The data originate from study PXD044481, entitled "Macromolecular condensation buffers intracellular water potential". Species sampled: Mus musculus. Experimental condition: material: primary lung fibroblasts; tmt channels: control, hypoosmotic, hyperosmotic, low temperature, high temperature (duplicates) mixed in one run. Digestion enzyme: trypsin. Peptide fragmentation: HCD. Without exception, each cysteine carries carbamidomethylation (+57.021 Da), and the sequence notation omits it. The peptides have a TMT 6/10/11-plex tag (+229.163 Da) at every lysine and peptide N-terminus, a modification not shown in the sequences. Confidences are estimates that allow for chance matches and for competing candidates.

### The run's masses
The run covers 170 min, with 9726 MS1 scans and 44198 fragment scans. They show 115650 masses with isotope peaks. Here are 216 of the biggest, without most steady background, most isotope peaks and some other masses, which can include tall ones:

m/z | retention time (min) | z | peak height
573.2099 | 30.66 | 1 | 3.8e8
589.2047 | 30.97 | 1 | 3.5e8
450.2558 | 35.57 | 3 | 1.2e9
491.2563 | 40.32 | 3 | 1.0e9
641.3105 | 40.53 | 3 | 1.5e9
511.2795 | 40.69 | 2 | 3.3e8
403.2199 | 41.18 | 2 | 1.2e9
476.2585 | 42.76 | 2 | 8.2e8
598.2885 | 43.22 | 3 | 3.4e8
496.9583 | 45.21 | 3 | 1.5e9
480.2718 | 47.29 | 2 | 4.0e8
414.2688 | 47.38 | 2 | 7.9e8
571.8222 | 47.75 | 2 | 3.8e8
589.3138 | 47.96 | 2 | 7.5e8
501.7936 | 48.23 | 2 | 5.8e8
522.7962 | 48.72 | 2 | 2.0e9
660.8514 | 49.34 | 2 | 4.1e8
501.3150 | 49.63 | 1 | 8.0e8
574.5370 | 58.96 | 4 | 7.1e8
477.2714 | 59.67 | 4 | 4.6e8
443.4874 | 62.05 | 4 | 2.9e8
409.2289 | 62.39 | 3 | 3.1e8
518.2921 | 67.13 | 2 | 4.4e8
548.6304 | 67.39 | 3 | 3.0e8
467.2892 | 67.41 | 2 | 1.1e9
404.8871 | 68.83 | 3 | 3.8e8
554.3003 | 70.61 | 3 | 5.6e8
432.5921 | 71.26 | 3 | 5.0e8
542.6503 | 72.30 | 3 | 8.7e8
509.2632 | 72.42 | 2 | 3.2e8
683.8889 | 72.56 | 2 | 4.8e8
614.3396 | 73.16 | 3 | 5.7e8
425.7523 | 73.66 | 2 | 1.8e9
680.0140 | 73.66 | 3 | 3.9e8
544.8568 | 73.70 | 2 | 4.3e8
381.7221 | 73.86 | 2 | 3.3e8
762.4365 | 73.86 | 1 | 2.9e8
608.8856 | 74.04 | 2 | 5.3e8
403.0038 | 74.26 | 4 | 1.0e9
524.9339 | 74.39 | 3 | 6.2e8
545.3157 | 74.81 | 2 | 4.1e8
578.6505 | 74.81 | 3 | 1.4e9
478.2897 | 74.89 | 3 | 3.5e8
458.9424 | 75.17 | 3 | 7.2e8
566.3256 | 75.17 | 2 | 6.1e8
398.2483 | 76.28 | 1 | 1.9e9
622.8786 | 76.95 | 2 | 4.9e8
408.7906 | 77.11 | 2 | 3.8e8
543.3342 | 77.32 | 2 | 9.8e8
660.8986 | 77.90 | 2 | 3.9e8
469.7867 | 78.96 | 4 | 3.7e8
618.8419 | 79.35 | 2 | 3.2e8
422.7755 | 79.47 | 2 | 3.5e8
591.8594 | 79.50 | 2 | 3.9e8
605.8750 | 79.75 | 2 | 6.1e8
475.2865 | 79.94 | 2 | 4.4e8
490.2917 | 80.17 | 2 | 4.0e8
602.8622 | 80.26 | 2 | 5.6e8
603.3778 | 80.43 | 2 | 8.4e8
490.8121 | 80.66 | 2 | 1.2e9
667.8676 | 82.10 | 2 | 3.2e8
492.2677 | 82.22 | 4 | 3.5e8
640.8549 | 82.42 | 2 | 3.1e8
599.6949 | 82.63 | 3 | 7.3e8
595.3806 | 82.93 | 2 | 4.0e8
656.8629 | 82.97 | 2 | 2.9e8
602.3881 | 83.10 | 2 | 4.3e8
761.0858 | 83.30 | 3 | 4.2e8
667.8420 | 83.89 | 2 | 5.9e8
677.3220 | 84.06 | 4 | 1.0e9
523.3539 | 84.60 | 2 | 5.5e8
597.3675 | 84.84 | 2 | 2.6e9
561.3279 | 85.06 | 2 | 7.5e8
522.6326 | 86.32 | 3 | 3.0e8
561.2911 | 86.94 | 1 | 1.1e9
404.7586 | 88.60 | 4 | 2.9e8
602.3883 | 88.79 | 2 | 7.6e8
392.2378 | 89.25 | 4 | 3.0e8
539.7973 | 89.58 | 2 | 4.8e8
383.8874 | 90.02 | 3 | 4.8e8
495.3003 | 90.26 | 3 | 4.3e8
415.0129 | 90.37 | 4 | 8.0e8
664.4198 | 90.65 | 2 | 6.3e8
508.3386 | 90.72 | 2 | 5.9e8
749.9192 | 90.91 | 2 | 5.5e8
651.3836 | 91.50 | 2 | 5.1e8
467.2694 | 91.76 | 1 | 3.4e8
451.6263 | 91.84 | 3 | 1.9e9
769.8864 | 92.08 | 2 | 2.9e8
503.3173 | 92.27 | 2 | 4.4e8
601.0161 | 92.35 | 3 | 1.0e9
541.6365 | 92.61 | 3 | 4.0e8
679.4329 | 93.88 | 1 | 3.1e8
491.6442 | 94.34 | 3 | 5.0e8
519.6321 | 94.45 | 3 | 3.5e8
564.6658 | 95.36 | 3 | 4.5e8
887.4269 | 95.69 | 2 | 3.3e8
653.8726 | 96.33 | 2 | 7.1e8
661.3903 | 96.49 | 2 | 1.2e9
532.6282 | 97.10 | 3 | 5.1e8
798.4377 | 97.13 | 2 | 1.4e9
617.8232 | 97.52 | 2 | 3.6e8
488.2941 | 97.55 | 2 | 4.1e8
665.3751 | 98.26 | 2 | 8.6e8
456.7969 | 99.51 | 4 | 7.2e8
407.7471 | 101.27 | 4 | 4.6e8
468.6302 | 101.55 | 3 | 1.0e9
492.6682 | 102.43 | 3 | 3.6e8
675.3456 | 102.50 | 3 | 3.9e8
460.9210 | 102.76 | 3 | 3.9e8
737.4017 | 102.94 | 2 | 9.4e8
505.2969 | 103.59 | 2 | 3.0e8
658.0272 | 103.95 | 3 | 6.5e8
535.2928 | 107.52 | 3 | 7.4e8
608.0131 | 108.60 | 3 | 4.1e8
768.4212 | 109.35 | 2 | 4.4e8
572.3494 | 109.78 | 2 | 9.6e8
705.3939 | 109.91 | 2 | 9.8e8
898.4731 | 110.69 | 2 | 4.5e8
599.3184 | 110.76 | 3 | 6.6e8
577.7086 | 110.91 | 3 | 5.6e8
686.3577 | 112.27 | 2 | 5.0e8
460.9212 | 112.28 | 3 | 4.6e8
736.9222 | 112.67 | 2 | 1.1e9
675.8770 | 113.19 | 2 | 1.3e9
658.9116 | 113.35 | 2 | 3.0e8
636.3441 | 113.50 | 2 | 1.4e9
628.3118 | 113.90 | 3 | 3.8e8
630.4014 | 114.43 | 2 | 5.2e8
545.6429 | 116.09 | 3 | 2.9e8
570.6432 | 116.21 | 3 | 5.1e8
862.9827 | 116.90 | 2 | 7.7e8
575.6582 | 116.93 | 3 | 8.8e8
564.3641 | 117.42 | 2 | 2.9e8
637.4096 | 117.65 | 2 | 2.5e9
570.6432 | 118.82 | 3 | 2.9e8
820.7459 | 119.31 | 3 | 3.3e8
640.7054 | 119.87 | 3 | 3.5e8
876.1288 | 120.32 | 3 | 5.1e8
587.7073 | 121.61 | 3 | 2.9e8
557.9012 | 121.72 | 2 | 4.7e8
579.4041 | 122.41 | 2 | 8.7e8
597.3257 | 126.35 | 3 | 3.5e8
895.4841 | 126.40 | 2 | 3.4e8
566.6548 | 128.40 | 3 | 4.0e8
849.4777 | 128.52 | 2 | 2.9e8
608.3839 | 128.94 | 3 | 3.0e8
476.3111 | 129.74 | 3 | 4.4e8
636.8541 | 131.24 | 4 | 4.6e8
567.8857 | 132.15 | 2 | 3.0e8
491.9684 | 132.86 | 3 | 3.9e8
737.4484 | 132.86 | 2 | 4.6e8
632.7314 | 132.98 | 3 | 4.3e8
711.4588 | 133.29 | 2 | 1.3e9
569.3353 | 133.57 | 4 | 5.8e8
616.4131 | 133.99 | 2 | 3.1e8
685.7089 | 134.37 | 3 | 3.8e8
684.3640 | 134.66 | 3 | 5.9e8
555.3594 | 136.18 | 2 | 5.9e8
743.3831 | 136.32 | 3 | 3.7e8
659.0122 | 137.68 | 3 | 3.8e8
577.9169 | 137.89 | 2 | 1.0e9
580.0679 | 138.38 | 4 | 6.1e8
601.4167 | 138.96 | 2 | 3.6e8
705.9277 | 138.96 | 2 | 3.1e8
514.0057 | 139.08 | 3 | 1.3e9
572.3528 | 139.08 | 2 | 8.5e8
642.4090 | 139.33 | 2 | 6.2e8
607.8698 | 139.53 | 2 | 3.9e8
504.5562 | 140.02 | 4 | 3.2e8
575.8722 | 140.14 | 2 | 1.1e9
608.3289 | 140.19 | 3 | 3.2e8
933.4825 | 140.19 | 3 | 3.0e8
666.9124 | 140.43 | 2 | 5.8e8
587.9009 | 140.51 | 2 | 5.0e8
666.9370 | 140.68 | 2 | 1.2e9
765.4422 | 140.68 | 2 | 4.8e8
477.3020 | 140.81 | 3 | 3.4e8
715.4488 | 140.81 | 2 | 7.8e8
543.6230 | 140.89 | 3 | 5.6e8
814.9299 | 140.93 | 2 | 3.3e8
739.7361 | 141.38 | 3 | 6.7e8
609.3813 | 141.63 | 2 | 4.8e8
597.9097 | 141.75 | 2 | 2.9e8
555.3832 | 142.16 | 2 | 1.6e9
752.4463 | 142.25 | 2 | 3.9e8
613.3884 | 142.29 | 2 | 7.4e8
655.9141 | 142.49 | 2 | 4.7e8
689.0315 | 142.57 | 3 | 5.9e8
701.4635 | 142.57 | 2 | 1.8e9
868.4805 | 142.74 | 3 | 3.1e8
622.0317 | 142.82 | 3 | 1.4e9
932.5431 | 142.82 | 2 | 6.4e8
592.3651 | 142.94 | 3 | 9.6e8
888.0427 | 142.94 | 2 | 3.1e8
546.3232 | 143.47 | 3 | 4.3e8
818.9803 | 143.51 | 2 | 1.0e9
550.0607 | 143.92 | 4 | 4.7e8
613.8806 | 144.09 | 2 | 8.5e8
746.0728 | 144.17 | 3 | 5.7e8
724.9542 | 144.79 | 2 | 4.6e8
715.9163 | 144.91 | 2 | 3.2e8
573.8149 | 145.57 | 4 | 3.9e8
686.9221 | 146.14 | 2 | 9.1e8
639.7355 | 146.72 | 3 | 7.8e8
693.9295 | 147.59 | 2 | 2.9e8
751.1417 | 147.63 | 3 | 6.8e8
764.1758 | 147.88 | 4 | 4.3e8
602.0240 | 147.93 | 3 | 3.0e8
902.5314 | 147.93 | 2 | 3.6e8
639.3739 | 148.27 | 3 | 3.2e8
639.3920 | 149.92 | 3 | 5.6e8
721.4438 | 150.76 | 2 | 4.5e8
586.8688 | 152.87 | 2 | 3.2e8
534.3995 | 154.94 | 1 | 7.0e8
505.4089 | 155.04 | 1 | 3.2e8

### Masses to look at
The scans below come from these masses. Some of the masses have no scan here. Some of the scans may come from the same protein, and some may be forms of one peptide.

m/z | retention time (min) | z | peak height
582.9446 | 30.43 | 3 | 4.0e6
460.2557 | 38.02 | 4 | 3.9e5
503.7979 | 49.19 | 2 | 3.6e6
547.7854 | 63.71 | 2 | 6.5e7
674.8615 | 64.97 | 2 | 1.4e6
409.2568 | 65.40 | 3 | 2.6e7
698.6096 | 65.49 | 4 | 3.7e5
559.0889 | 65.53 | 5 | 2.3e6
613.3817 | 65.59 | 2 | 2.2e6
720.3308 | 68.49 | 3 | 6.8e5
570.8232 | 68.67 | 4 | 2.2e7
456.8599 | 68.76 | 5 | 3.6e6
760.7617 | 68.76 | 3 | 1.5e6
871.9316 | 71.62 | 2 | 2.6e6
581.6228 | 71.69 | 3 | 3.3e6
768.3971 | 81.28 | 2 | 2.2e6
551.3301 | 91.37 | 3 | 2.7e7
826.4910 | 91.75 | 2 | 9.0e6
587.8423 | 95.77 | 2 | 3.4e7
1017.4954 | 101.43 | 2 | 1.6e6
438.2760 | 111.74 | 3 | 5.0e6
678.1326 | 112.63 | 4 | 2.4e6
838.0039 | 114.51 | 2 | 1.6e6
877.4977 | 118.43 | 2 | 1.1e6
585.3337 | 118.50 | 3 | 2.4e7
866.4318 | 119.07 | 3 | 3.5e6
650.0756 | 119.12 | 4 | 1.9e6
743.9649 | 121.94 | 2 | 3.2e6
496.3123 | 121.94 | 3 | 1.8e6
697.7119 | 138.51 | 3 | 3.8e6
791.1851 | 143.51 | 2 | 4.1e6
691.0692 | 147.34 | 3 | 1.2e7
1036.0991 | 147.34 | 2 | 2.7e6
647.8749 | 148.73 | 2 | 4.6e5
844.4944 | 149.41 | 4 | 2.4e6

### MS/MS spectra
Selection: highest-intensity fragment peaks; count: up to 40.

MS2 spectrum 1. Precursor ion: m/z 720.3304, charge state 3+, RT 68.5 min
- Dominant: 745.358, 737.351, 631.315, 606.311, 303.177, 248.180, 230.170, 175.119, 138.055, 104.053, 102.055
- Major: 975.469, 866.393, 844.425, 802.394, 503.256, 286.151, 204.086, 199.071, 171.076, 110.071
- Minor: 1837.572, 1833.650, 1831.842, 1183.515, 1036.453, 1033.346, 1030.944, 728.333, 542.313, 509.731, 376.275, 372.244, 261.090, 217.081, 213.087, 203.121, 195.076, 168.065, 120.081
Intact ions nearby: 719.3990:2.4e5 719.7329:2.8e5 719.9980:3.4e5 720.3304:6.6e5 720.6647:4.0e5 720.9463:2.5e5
Best hit: M(+15.99)AGTMETSEMVNGAAEQR at M+1 (near certain, 98%)
From: Spectrin beta chain, non-erythrocytic 1 (Sptbn1, Q62261)
Assignments: 102.055 = imm. E, 104.053 = imm. M, 175.119 = y1, 199.071 = internal SE-H2O, 217.081 = internal SE, 230.170 = tag ion, 261.090 = internal ME, 286.151 = y2-NH3, 303.177 = y2, 503.256 = y4, 542.313 = b4-CH4SO, 606.311 = b4, 631.315 = y6, 728.333 = y7-NH3, 737.351 = b5, 745.358 = y7, 802.394 = b6-CH4SO, 844.425 = y8, 866.393 = b6, 975.469 = y9, 1036.453 = b8-H2O, 1183.515 = b9

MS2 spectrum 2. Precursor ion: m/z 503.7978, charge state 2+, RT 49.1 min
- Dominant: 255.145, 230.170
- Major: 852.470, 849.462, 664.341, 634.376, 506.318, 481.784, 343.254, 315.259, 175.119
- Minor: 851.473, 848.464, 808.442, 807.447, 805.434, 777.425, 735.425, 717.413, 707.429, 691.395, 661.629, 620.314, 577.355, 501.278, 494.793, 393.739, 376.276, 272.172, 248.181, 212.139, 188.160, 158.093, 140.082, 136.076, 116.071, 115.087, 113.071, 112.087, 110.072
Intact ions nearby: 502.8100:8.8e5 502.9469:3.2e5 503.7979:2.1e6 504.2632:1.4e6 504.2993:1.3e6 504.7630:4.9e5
Best hit: IYAGTPR (near certain, 99%)
From: Nuclear pore complex protein Nup155 (Nup155, Q99P88)
Assignments: 112.087 = imm. R-NH3, 136.076 = imm. Y, 158.093 = y1-NH3, 175.119 = y1, 230.170 = tag ion, 255.145 = y2-NH3, 272.172 = y2, 315.259 = a1, 343.254 = b1, 494.793 = parent-H2O++, 501.278 = y5, 506.318 = b2, 577.355 = b3, 634.376 = b4, 664.341 = y6, 707.429 = a5, 717.413 = b5-H2O, 735.425 = b5

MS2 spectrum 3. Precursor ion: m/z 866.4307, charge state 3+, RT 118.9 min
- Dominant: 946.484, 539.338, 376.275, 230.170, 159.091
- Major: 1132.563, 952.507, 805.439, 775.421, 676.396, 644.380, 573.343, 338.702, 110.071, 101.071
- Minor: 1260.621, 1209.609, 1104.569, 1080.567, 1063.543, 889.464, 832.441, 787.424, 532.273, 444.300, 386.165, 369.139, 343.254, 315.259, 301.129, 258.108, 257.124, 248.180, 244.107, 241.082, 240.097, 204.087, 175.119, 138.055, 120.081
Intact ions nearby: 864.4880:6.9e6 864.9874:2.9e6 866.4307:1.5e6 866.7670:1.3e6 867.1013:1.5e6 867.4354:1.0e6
Best hit: LTEAMGGGWQQEQFEHYK (near certain, 99%)
From: Switch-associated protein 70 (Swap70, Q6A028)
Assignments: 101.071 = imm. Q, 110.071 = imm. H, 120.081 = imm. F, 159.091 = imm. W, 230.170 = tag ion, 240.097 = internal QE-H2O, 244.107 = internal GW, 257.124 = internal QQ, 258.108 = internal QE, 301.129 = internal HY, 315.259 = a1, 338.702 = y3++, 343.254 = b1, 376.275 = y1, 386.165 = internal QQE, 444.300 = b2, 532.273 = y6-NH3++, 539.338 = y2, 573.343 = b3, 644.380 = b4, 676.396 = y3, 775.421 = b5, 787.424 = y4-H2O, 805.439 = y4, 832.441 = b6, 889.464 = b7, 946.484 = b8, 952.507 = y5, 1063.543 = y6-NH3, 1080.567 = y6, 1104.569 = a9, 1132.563 = b9, 1209.609 = y7, 1260.621 = b10

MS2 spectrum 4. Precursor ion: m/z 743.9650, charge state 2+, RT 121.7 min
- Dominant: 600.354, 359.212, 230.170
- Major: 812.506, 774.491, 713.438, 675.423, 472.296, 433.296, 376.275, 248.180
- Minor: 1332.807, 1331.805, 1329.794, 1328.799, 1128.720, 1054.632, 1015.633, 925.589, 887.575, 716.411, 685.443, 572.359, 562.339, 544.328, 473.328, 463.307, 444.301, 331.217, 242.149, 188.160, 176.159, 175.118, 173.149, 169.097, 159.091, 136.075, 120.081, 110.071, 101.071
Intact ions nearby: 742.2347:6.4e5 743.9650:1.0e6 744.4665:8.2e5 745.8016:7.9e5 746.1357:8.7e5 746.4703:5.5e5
Best hit: EIQIVLEGK (near certain, 99%)
From: ATP-dependent zinc metalloprotease YME1L1 (Yme1l1, O88967)
Assignments: 101.071 = imm. Q, 230.170 = tag ion, 242.149 = internal IQ, 331.217 = a1, 359.212 = b1, 376.275 = y1, 433.296 = y2, 444.301 = a2, 472.296 = b2, 544.328 = y3-H2O, 562.339 = y3, 572.359 = a3, 600.354 = b3, 675.423 = y4, 685.443 = a4, 713.438 = b4, 774.491 = y5, 812.506 = b5, 887.575 = y6, 925.589 = b6, 1015.633 = y7, 1054.632 = b7, 1128.720 = y8

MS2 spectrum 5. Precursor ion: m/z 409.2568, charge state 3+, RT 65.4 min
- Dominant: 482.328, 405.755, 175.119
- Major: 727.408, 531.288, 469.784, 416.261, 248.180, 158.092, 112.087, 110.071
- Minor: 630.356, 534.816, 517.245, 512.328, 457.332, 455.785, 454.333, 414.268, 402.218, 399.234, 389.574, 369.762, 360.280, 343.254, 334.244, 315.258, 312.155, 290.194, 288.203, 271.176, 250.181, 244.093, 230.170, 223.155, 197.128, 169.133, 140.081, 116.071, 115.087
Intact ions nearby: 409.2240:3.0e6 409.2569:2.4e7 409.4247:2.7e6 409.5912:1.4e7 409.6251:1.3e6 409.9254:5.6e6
Best hit: LRPVDQLR (near certain, 99%)
From: Nuclear pore complex protein Nup155 (Nup155, Q99P88)
Assignments: 112.087 = imm. R-NH3, 158.092 = y1-NH3, 169.133 = internal PV-CO, 175.119 = y1, 197.128 = internal PV, 230.170 = tag ion, 244.093 = internal DQ, 250.181 = b2++, 271.176 = y2-NH3, 288.203 = y2, 290.194 = b3-NH3++, 312.155 = internal PVD, 315.258 = a1, 343.254 = b1, 399.234 = y3-NH3, 405.755 = b5++, 416.261 = y3, 469.784 = b6++, 482.328 = b2-NH3, 531.288 = y4, 630.356 = y5, 727.408 = y6

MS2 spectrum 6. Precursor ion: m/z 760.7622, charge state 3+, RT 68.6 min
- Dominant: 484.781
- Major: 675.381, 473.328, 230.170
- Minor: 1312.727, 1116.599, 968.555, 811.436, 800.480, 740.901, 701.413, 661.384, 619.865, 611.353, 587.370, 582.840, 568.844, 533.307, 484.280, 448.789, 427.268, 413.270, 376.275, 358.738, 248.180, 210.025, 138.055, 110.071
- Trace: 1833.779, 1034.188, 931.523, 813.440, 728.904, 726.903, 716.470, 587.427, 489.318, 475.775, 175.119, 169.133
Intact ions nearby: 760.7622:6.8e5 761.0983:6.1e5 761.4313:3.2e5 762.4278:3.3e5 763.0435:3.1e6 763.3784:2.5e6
Best hit: KEHDPVGQMVNNPK (near certain, 99%)
From: Exportin-2 (Cse1l, Q9ERK4)
Assignments: 110.071 = imm. H, 230.170 = tag ion, 358.738 = b2++, 376.275 = y1, 427.268 = b3++, 473.328 = y2, 475.775 = b4-H2O++, 484.781 = b4++, 533.307 = b5++, 582.840 = b6++, 587.370 = y3, 587.427 = b1, 611.353 = b7++, 675.381 = b8++, 701.413 = y4, 716.470 = b2, 740.901 = b9++, 800.480 = y5, 931.523 = y6, 968.555 = b4, 1116.599 = y8, 1312.727 = y10

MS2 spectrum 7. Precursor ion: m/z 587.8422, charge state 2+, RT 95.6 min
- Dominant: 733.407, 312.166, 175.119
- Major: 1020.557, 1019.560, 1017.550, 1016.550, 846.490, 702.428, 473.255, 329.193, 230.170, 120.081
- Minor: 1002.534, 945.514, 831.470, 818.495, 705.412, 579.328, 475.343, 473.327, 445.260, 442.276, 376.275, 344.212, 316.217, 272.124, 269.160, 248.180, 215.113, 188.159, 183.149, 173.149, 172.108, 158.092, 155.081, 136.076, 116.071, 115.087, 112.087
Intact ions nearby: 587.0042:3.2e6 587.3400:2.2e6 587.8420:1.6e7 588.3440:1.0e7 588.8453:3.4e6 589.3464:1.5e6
Best hit: NELFLPGR (near certain, 98%)
From: Protein Red (Ik, Q9Z1M8)
Assignments: 112.087 = imm. R-NH3, 120.081 = imm. F, 155.081 = internal PG, 158.092 = y1-NH3, 175.119 = y1, 215.113 = y2-NH3, 230.170 = tag ion, 312.166 = y3-NH3, 316.217 = a1, 329.193 = y3, 344.212 = b1, 442.276 = y4, 445.260 = a2, 473.255 = b2, 579.328 = parent-NH3++, 702.428 = y6, 705.412 = a4, 733.407 = b4, 818.495 = a5, 831.470 = y7, 846.490 = b5

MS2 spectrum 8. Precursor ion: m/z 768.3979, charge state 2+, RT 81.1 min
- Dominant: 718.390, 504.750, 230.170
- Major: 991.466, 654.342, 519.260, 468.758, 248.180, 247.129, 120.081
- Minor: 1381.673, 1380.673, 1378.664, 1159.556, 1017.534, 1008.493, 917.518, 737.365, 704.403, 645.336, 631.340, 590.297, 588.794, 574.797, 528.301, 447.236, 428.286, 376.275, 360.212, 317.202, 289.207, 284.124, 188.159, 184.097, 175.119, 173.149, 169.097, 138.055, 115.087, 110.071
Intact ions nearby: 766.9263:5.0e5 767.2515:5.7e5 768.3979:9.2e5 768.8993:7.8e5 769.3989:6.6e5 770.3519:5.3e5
Best hit: not identified

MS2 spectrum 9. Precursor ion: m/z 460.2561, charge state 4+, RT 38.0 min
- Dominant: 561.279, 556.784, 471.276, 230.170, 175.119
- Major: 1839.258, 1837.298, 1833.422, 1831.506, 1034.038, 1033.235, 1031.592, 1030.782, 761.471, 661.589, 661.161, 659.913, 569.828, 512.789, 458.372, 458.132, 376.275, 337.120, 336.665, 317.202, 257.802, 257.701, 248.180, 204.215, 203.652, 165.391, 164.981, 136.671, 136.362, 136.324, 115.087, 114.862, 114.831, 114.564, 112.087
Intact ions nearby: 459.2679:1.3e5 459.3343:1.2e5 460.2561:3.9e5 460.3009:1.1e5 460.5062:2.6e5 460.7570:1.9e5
Best hit: SPGVRPSNPRPGTMR (very likely, 90%)
From: Son of sevenless homolog 1 (Sos1, Q62245)
Assignments: 112.087 = imm. R-NH3, 175.119 = y1, 230.170 = tag ion, 317.202 = b1, 471.276 = b3, 512.789 = b8++, 556.784 = y10++, 561.279 = y5

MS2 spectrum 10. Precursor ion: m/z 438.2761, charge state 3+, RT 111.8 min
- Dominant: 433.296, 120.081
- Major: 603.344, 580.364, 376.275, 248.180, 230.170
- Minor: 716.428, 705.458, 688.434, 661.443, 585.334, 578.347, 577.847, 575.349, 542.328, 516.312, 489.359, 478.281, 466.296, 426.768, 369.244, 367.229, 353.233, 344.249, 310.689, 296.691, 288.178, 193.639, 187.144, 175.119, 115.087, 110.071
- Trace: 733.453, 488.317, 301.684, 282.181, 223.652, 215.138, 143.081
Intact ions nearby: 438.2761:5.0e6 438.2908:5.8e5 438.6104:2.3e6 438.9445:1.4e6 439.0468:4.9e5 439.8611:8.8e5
Best hit: RFSLFGK (likely, 75%) or RFSIFGK (long shot, 20%)
From: Spectrin beta chain, non-erythrocytic 1 (Sptbn1, Q62261) (or a close relative)
Assignments (best match): 120.081 = imm. F, 193.639 = b1++, 230.170 = tag ion, 301.684 = b3-H2O++, 310.689 = b3++, 367.229 = b4++, 376.275 = y1, 433.296 = y2, 516.312 = b2-NH3, 580.364 = y3, 603.344 = b3-NH3, 705.458 = a4, 716.428 = b4-NH3, 733.453 = b4

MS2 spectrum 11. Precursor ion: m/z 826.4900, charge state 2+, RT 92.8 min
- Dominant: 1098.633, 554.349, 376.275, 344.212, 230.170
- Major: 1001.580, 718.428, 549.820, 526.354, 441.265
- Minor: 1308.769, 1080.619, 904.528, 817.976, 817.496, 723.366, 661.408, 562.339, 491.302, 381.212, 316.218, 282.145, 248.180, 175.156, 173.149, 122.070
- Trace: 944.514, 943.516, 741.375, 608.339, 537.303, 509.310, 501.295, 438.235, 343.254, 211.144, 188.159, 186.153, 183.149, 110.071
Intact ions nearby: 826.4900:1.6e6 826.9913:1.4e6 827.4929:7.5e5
Best hit: NPLPPSVGVADK (near certain, 99%)
From: SERPINE1 mRNA-binding protein 1 (Serbp1, Q9CY58)
Assignments: 183.149 = internal PL-CO, 211.144 = internal PL, 230.170 = tag ion, 282.145 = internal PPS, 316.218 = a1, 344.212 = b1, 376.275 = y1, 381.212 = internal PPSV, 438.235 = internal PPSVG, 441.265 = b2, 491.302 = y2, 501.295 = y8++, 526.354 = a3, 537.303 = internal PPSVGV, 549.820 = y9++, 554.349 = b3, 562.339 = y3, 661.408 = y4, 718.428 = y5, 817.496 = y6, 817.976 = parent-NH3++, 904.528 = y7, 1001.580 = y8, 1080.619 = y9-H2O, 1098.633 = y9, 1308.769 = y11

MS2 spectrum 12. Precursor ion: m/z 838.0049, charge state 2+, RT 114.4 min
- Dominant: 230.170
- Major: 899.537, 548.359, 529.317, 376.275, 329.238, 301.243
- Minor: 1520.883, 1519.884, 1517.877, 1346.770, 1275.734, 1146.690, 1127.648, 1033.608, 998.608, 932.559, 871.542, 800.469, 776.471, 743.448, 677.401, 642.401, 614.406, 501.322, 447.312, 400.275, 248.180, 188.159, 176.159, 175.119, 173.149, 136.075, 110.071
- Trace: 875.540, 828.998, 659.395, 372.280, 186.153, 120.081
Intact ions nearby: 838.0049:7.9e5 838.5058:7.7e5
Best hit: VAEITGVVETAK (near certain, 99%)
From: RNA polymerase-associated protein RTF1 homolog (Rtf1, A2AQ19)
Assignments: 230.170 = tag ion, 301.243 = a1, 329.238 = b1, 372.280 = a2, 376.275 = y1, 400.275 = b2, 447.312 = y2, 501.322 = a3, 529.317 = b3, 548.359 = y3, 614.406 = a4, 642.401 = b4, 659.395 = y4-H2O, 677.401 = y4, 743.448 = b5, 776.471 = y5, 800.469 = b6, 828.998 = parent-H2O++, 871.542 = a7, 875.540 = y6, 899.537 = b7, 932.559 = y7, 998.608 = b8, 1033.608 = y8, 1127.648 = b9, 1146.690 = y9, 1275.734 = y10, 1346.770 = y11

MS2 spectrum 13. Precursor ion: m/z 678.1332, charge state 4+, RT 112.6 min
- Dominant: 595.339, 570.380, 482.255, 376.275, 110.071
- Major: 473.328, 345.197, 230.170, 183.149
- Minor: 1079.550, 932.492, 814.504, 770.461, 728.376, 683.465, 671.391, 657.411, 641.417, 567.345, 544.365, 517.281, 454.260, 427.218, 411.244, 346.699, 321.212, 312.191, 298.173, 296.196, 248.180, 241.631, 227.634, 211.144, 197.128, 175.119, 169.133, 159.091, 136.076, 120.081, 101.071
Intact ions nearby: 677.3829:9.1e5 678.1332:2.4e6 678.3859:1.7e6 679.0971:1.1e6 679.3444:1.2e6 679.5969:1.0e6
Best hit: DHIPITDSPVVVQQHMLPPK (very likely, 90%)
From: Nuclear pore complex protein Nup155 (Nup155, Q99P88)
Assignments: 101.071 = imm. Q, 110.071 = imm. H, 169.133 = internal PV-CO, 183.149 = internal IP-CO, 197.128 = internal PV, 211.144 = internal IP, 230.170 = tag ion, 241.631 = b2++, 296.196 = internal PVV, 298.173 = b3++, 312.191 = internal PIT, 345.197 = b1, 346.699 = b4++, 376.275 = y1, 427.218 = internal PITD, 454.260 = a2, 473.328 = y2, 482.255 = b2, 567.345 = a3, 570.380 = y3, 595.339 = b3, 683.465 = y4, 814.504 = y5

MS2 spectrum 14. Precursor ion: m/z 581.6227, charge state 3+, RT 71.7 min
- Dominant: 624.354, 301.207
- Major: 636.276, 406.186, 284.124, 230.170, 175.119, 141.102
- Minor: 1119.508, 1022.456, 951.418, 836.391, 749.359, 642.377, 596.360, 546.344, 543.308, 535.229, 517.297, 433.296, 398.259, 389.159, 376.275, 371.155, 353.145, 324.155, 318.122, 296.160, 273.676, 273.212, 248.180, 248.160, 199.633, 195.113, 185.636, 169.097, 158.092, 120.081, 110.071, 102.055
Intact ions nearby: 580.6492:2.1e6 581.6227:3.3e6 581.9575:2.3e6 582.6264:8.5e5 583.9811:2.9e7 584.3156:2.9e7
Best hit: APPEPADSLTEACR (near certain, 99%)
From: Huntingtin-interacting protein 1 (Hip1, Q8VD75)
Assignments: 102.055 = imm. E, 141.102 = internal PA-CO, 158.092 = y1-NH3, 169.097 = internal PA, 175.119 = y1, 195.113 = internal PP, 230.170 = tag ion, 273.212 = a1, 284.124 = internal PAD, 301.207 = b1, 318.122 = y2-NH3, 324.155 = internal PPE, 371.155 = internal PADS, 389.159 = y3-NH3, 398.259 = b2, 406.186 = y3, 535.229 = y4, 596.360 = a4, 624.354 = b4, 636.276 = y5, 749.359 = y6, 836.391 = y7, 951.418 = y8, 1022.456 = y9, 1119.508 = y10

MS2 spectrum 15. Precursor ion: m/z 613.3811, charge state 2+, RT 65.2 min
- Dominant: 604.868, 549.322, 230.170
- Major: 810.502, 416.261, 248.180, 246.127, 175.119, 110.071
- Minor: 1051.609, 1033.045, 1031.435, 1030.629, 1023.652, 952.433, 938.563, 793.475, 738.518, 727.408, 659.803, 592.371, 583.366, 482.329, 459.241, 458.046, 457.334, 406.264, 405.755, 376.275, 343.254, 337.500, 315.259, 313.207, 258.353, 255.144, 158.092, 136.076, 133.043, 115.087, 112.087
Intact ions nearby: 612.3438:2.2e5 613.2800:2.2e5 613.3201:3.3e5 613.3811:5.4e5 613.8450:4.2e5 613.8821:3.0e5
Same neutral mass as scan 5, in a different charge state and at about the same time. The peaks in common include scan 5's b1, b5++, y1, y3 and y6.
Best hit: LRPVDQLR (very likely, 95%)
From: Nuclear pore complex protein Nup155 (Nup155, Q99P88)
Assignments: 112.087 = imm. R-NH3, 158.092 = y1-NH3, 175.119 = y1, 230.170 = tag ion, 315.259 = a1, 343.254 = b1, 405.755 = b5++, 416.261 = y3, 482.329 = b2-NH3, 604.868 = parent-NH3++, 727.408 = y6, 793.475 = b5-NH3, 810.502 = b5, 938.563 = b6

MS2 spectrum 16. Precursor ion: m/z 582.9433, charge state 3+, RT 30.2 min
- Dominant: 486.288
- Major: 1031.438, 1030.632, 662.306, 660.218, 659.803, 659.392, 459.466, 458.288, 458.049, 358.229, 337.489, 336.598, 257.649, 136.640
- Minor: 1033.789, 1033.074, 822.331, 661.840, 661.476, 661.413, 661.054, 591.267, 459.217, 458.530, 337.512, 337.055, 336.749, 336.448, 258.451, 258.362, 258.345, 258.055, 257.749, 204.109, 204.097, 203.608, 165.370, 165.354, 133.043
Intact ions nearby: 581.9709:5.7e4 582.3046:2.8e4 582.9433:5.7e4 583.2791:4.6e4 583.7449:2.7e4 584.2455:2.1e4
Best hit: QQPPSSACAACGQR (likely, 80%)
From: MICAL-like protein 1 (Micall1, Q8BGT6), if the peptide is right
Assignments: 133.043 = imm. C(cam), 358.229 = b1, 458.288 = a2, 486.288 = b2, 591.267 = y5, 662.306 = y6, 822.331 = y7

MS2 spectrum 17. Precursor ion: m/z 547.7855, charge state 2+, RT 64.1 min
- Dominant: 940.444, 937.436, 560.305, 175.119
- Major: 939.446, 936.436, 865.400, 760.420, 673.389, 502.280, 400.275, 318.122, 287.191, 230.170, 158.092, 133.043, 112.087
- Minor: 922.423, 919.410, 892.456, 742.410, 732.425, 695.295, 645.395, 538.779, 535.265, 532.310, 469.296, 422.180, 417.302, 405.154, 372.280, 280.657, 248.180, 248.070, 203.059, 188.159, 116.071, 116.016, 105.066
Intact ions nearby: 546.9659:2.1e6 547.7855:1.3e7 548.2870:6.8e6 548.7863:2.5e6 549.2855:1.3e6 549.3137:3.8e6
Best hit: GLCLSCR (likely, 80%) or GICLSCR (long shot, 15%)
From: Lipoprotein lipase (Lpl, P11152) (or a close relative)
Assignments (best match): 112.087 = imm. R-NH3, 133.043 = imm. C(cam), 158.092 = y1-NH3, 175.119 = y1, 230.170 = tag ion, 248.070 = internal SC, 287.191 = b1, 318.122 = y2-NH3, 372.280 = a2, 400.275 = b2, 405.154 = y3-NH3, 422.180 = y3, 532.310 = a3, 535.265 = y4, 538.779 = parent-H2O++, 560.305 = b3, 645.395 = a4, 673.389 = b4, 695.295 = y5, 732.425 = a5, 742.410 = b5-H2O, 760.420 = b5

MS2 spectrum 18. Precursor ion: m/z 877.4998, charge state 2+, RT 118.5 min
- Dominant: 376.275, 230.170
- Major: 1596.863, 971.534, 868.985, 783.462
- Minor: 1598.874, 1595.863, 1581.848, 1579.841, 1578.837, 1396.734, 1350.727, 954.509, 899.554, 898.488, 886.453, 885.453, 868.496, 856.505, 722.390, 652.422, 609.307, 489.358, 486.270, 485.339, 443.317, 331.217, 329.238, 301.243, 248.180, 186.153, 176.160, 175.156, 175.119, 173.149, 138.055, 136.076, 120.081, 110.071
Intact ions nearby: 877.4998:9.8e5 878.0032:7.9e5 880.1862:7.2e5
Best hit: VRELEDMYLK (near certain, 99%)
From: Switch-associated protein 70 (Swap70, Q6A028)
Assignments: 136.076 = imm. Y, 230.170 = tag ion, 301.243 = a1, 329.238 = b1, 376.275 = y1, 485.339 = b2, 486.270 = b6++, 489.358 = y2, 652.422 = y3, 783.462 = y4, 856.505 = b5, 868.496 = parent-H2O++, 868.985 = parent-NH3++, 898.488 = y5, 954.509 = b6-NH3, 971.534 = b6

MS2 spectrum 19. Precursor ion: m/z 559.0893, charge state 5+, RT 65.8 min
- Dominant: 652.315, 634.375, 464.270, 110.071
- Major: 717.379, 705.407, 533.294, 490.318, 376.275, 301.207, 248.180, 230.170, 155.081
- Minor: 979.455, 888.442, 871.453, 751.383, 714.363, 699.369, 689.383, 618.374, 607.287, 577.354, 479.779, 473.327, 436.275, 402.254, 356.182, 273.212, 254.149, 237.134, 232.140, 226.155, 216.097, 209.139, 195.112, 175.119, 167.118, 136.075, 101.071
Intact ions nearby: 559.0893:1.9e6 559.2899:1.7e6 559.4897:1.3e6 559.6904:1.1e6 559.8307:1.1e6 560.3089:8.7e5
Best hit: AYLGPPPPPHQGPPMHHVPGHEGR (very likely, 90%)
From: Cleavage stimulation factor subunit 2 (Cstf2, Q8BIQ5)
Assignments: 101.071 = imm. Q, 110.071 = imm. H, 136.075 = imm. Y, 155.081 = internal GP, 167.118 = internal PP-CO, 175.119 = y1, 195.112 = internal PP, 209.139 = internal HV-CO, 230.170 = tag ion, 232.140 = y2, 237.134 = internal HV, 254.149 = internal VPG, 273.212 = a1, 301.207 = b1, 436.275 = a2, 464.270 = b2, 577.354 = b3, 634.375 = b4, 652.315 = y6, 751.383 = y7, 888.442 = y8

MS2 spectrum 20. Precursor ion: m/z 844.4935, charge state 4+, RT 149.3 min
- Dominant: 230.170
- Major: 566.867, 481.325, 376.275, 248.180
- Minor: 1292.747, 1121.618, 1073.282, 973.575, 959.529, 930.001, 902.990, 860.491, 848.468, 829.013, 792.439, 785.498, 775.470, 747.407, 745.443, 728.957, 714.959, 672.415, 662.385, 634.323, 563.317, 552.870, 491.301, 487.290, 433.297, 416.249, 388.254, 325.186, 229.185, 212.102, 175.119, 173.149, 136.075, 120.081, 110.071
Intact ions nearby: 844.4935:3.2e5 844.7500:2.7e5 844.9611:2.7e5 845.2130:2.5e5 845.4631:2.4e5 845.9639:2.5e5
Best hit: WFVLKPNIISYYVSEDLKDK at M+1 (near certain, 99%)
From: Switch-associated protein 70 (Swap70, Q6A028)
Assignments: 120.081 = imm. F, 136.075 = imm. Y, 212.102 = internal PN, 230.170 = tag ion, 325.186 = internal PNI, 376.275 = y1, 388.254 = a1, 416.249 = b1, 481.325 = y4++, 491.301 = y2, 563.317 = b2, 566.867 = b5++, 662.385 = b3, 672.415 = b7++, 728.957 = b8++, 775.470 = b4, 785.498 = b9++, 829.013 = b10++, 902.990 = y11++, 959.529 = y12++, 1121.618 = y15++, 1292.747 = y7

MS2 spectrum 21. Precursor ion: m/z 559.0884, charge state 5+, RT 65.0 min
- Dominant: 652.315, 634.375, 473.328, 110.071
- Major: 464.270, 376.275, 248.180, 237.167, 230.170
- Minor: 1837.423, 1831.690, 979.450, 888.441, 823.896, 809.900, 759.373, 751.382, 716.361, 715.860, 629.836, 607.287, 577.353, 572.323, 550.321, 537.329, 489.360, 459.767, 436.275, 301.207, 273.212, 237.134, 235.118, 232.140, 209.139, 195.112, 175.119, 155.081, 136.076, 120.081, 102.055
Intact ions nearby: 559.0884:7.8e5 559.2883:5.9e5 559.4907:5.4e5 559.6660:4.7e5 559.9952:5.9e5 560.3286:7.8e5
The same precursor as scan 19. The peaks in common include that scan's b2, b3, b4, y1, y2, y6, y7 and y8.
Best hit: AYLGPPPPPHQGPPMHHVPGHEGR (very likely, 90%)
From: Cleavage stimulation factor subunit 2 (Cstf2, Q8BIQ5)
Assignments: 102.055 = imm. E, 110.071 = imm. H, 136.076 = imm. Y, 155.081 = internal GP, 175.119 = y1, 195.112 = internal PP, 209.139 = internal HV-CO, 230.170 = tag ion, 232.140 = y2, 235.118 = internal PH, 237.134 = internal HV, 273.212 = a1, 301.207 = b1, 436.275 = a2, 464.270 = b2, 577.353 = b3, 634.375 = b4, 652.315 = y6, 751.382 = y7, 888.441 = y8

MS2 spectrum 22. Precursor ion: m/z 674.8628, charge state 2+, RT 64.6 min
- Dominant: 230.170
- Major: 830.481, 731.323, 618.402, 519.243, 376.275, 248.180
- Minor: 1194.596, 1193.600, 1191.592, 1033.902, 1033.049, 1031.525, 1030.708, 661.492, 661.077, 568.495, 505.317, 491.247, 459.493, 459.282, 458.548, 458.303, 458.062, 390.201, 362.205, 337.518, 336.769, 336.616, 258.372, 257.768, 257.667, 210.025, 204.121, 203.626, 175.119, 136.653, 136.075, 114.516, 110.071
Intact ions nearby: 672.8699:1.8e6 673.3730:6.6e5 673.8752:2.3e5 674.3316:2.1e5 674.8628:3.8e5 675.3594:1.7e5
Best hit: CEPDLEK (near certain, 99%)
From: TBC1 domain family member 1 (Tbc1d1, Q60949)
Assignments: 230.170 = tag ion, 362.205 = a1, 376.275 = y1, 390.201 = b1, 491.247 = a2, 505.317 = y2, 519.243 = b2, 618.402 = y3, 731.323 = b4, 830.481 = y5

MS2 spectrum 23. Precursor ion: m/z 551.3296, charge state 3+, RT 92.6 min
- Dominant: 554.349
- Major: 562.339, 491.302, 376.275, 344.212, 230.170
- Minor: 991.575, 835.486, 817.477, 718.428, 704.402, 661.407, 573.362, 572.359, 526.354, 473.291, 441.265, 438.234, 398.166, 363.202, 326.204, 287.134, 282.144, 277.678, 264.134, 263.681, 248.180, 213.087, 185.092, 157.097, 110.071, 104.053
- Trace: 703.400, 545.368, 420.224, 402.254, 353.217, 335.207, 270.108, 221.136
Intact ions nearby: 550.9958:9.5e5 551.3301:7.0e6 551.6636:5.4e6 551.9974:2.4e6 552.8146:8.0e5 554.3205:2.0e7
Same neutral mass as scan 11, at another charge and at about the same time. The peaks in common include that scan's b1, b2, b3, y1, y2, y3, y4 and y5.
Best hit: NPLPPSVGVADK (near certain, 99%)
From: SERPINE1 mRNA-binding protein 1 (Serbp1, Q9CY58)
Assignments: 157.097 = internal VG, 185.092 = internal PS, 230.170 = tag ion, 264.134 = internal PPS-H2O, 282.144 = internal PPS, 344.212 = b1, 376.275 = y1, 438.234 = internal PPSVG, 441.265 = b2, 473.291 = y2-H2O, 491.302 = y2, 526.354 = a3, 554.349 = b3, 562.339 = y3, 661.407 = y4, 718.428 = y5, 817.477 = b6-H2O, 835.486 = b6, 991.575 = b8

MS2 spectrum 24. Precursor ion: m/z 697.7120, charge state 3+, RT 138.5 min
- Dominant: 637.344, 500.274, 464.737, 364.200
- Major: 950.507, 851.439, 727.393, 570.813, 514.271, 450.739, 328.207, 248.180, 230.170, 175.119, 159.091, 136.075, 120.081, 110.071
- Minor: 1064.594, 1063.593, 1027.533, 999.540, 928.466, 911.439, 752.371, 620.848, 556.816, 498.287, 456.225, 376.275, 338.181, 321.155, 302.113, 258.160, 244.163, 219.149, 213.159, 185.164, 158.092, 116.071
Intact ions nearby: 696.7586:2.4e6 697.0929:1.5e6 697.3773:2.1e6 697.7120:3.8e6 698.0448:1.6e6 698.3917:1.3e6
Best hit: REPDSNVIVVDWLYR at M+1 (near certain, 99%)
From: Lipoprotein lipase (Lpl, P11152)
Assignments: 136.075 = imm. Y, 158.092 = y1-NH3, 159.091 = imm. W, 175.119 = y1, 185.164 = internal VI-CO, 213.159 = internal VI, 230.170 = tag ion, 258.160 = b2++, 302.113 = internal DW, 321.155 = y2-NH3, 338.181 = y2, 364.200 = b4++, 456.225 = b6-NH3++, 464.737 = b6++, 498.287 = b2-NH3, 514.271 = b7++, 570.813 = b8++, 637.344 = y4, 727.393 = b4, 752.371 = y5, 851.439 = y6, 911.439 = b6-NH3, 928.466 = b6, 950.507 = y7, 999.540 = a7, 1027.533 = b7, 1063.593 = y8, 1064.594 = y8 iso1

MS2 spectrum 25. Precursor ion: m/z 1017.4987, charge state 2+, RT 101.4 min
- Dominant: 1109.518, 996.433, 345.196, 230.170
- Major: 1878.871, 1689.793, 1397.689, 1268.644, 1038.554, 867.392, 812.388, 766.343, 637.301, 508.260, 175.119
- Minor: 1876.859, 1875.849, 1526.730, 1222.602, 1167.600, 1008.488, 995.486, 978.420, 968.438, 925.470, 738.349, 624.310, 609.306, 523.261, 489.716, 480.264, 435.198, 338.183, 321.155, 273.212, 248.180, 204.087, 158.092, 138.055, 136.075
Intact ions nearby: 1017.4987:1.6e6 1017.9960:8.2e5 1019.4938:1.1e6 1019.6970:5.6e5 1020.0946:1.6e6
Best hit: DYEETELISTTANYR (near certain, 99%)
From: Protein Red (Ik, Q9Z1M8)
Assignments: 136.075 = imm. Y, 158.092 = y1-NH3, 175.119 = y1, 230.170 = tag ion, 321.155 = y2-NH3, 338.183 = y2, 345.196 = b1, 435.198 = y3-NH3, 480.264 = a2, 508.260 = b2, 523.261 = y4, 609.306 = a3, 624.310 = y5, 637.301 = b3, 738.349 = a4, 766.343 = b4, 812.388 = y7, 867.392 = b5, 925.470 = y8, 968.438 = a6, 978.420 = b6-H2O, 996.433 = b6, 1008.488 = parent-H2O++, 1038.554 = y9, 1109.518 = b7, 1167.600 = y10, 1222.602 = b8, 1268.644 = y11, 1397.689 = y12, 1526.730 = y13, 1689.793 = y14

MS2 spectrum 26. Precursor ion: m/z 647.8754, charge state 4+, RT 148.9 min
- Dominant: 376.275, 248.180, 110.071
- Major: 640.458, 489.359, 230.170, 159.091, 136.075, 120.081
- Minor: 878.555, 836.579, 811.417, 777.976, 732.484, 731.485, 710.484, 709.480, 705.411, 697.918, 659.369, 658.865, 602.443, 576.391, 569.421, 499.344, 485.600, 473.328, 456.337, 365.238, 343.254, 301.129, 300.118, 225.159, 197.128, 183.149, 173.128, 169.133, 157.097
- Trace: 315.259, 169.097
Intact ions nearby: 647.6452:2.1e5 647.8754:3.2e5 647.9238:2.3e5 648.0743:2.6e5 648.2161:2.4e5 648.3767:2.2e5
Best hit: LLLAPVYHCLHYFELLK at M+1 (near certain, 99%)
From: Son of sevenless homolog 1 (Sos1, Q62245)
Assignments: 110.071 = imm. H, 120.081 = imm. F, 136.075 = imm. Y, 169.097 = internal AP, 169.133 = internal PV-CO, 197.128 = internal PV, 230.170 = tag ion, 301.129 = internal YH, 315.259 = a1, 343.254 = b1, 376.275 = y1, 456.337 = b2, 489.359 = y2, 569.421 = b3, 602.443 = y3, 640.458 = b4, 705.411 = b10++, 731.485 = y4, 732.484 = y4 iso1, 836.579 = b6, 878.555 = y5

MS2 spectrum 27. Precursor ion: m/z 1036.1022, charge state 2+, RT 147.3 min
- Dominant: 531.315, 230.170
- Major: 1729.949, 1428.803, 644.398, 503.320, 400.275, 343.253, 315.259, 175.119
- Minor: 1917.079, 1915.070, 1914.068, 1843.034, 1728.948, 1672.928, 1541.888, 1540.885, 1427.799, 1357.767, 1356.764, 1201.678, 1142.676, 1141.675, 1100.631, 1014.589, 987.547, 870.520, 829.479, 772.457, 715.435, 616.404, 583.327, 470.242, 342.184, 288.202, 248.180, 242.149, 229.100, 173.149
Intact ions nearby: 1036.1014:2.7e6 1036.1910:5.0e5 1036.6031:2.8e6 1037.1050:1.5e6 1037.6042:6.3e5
Best hit: LGMIAGGTGITPMLQLIR (near certain, 99%)
From: NADH-cytochrome b5 reductase 1 (Cyb5r1, Q9DB73) (or a close relative)
Assignments: 175.119 = y1, 229.100 = internal PM, 230.170 = tag ion, 242.149 = internal LQ, 288.202 = y2, 315.259 = a1, 342.184 = internal PML, 343.253 = b1, 400.275 = b2, 470.242 = internal PMLQ, 503.320 = a3, 531.315 = b3, 583.327 = internal PMLQL, 616.404 = a4, 644.398 = b4, 715.435 = b5, 772.457 = b6, 829.479 = b7, 870.520 = y7, 987.547 = b9, 1100.631 = b10, 1141.675 = y10, 1142.676 = y10 iso1, 1201.678 = b11, 1356.764 = y13, 1357.767 = y13 iso1, 1427.799 = y14, 1540.885 = y15, 1728.948 = y17

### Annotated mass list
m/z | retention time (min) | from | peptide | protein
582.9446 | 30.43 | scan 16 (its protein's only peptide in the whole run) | QQPPSSACAACGQR (uncertain) | Micall1, if the peptide is right (rests on one peptide)
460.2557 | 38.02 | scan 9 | SPGVRPSNPRPGTMR | Sos1
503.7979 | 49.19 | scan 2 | IYAGTPR | Nup155
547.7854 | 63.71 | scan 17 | GLCLSCR (I or L uncertain) | Lpl (or a close relative)
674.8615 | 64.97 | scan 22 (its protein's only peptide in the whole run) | CEPDLEK | Tbc1d1 (rests on one peptide)
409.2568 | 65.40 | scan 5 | LRPVDQLR | Nup155
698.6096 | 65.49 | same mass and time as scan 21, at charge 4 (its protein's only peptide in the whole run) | AYLGPPPPPHQGPPMHHVPGHEGR | Cstf2 (rests on one peptide)
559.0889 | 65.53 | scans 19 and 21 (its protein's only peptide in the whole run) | AYLGPPPPPHQGPPMHHVPGHEGR | Cstf2 (rests on one peptide)
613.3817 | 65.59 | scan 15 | LRPVDQLR | Nup155
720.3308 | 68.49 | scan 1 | M(+15.99)AGTMETSEMVNGAAEQR at M+1 | Sptbn1
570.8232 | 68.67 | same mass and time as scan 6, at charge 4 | KEHDPVGQMVNNPK | Cse1l
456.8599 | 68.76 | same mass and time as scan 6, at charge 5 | KEHDPVGQMVNNPK | Cse1l
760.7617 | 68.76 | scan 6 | KEHDPVGQMVNNPK | Cse1l
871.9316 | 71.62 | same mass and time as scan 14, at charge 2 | APPEPADSLTEACR | Hip1
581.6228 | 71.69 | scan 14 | APPEPADSLTEACR | Hip1
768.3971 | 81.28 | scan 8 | unlabelled | -
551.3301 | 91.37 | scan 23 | NPLPPSVGVADK | Serbp1
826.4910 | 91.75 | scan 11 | NPLPPSVGVADK | Serbp1
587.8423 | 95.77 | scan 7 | NELFLPGR | Ik
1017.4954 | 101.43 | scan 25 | DYEETELISTTANYR | Ik
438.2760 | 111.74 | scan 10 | RFSLFGK (I or L uncertain) | Sptbn1 (or a close relative)
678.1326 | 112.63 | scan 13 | DHIPITDSPVVVQQHMLPPK | Nup155
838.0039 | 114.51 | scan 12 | VAEITGVVETAK | Rtf1
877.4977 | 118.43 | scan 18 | VRELEDMYLK | Swap70
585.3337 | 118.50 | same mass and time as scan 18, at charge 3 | VRELEDMYLK | Swap70
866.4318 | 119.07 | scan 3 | LTEAMGGGWQQEQFEHYK | Swap70
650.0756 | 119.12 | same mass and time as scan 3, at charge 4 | LTEAMGGGWQQEQFEHYK | Swap70
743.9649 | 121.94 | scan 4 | EIQIVLEGK | Yme1l1
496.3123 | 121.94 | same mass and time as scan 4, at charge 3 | EIQIVLEGK | Yme1l1
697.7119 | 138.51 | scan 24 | REPDSNVIVVDWLYR at M+1 | Lpl
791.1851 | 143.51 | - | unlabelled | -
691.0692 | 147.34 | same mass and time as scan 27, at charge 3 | LGMIAGGTGITPMLQLIR | Cyb5r1 (or a close relative)
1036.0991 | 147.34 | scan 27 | LGMIAGGTGITPMLQLIR | Cyb5r1 (or a close relative)
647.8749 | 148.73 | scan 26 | LLLAPVYHCLHYFELLK at M+1 | Sos1
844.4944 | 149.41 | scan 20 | WFVLKPNIISYYVSEDLKDK at M+1 | Swap70

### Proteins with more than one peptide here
- Scans 1 and 10: 2 peptides of Spectrin beta chain, non-erythrocytic 1 (Sptbn1, Q62261). These scans cover residues 2140-2157 and 2355-2361 of its 2363 residues. 1 of the peptides could also come from a close relative.
- Scans 2, 5, 13 and 15: 3 peptides of Nuclear pore complex protein Nup155 (Nup155, Q99P88). These scans cover residues 479-498, 514-521 and 1254-1260 of its 1391 residues.
- Scans 3, 18 and 20: 3 peptides of Switch-associated protein 70 (Swap70, Q6A028). These scans cover residues 146-163, 231-250 and 419-428 of its 585 residues.
- Scans 7 and 25: 2 peptides of Protein Red (Ik, Q9Z1M8). These scans cover residues 113-127 and 229-236 of its 557 residues.
- Scans 9 and 26: 2 peptides of Son of sevenless homolog 1 (Sos1, Q62245). These scans cover residues 342-358 and 1037-1051 of its 1319 residues.
- Scans 17 and 24: 2 peptides of Lipoprotein lipase (Lpl, P11152). These scans cover residues 102-116 and 300-306 of its 474 residues. 1 of the peptides could also come from a close relative.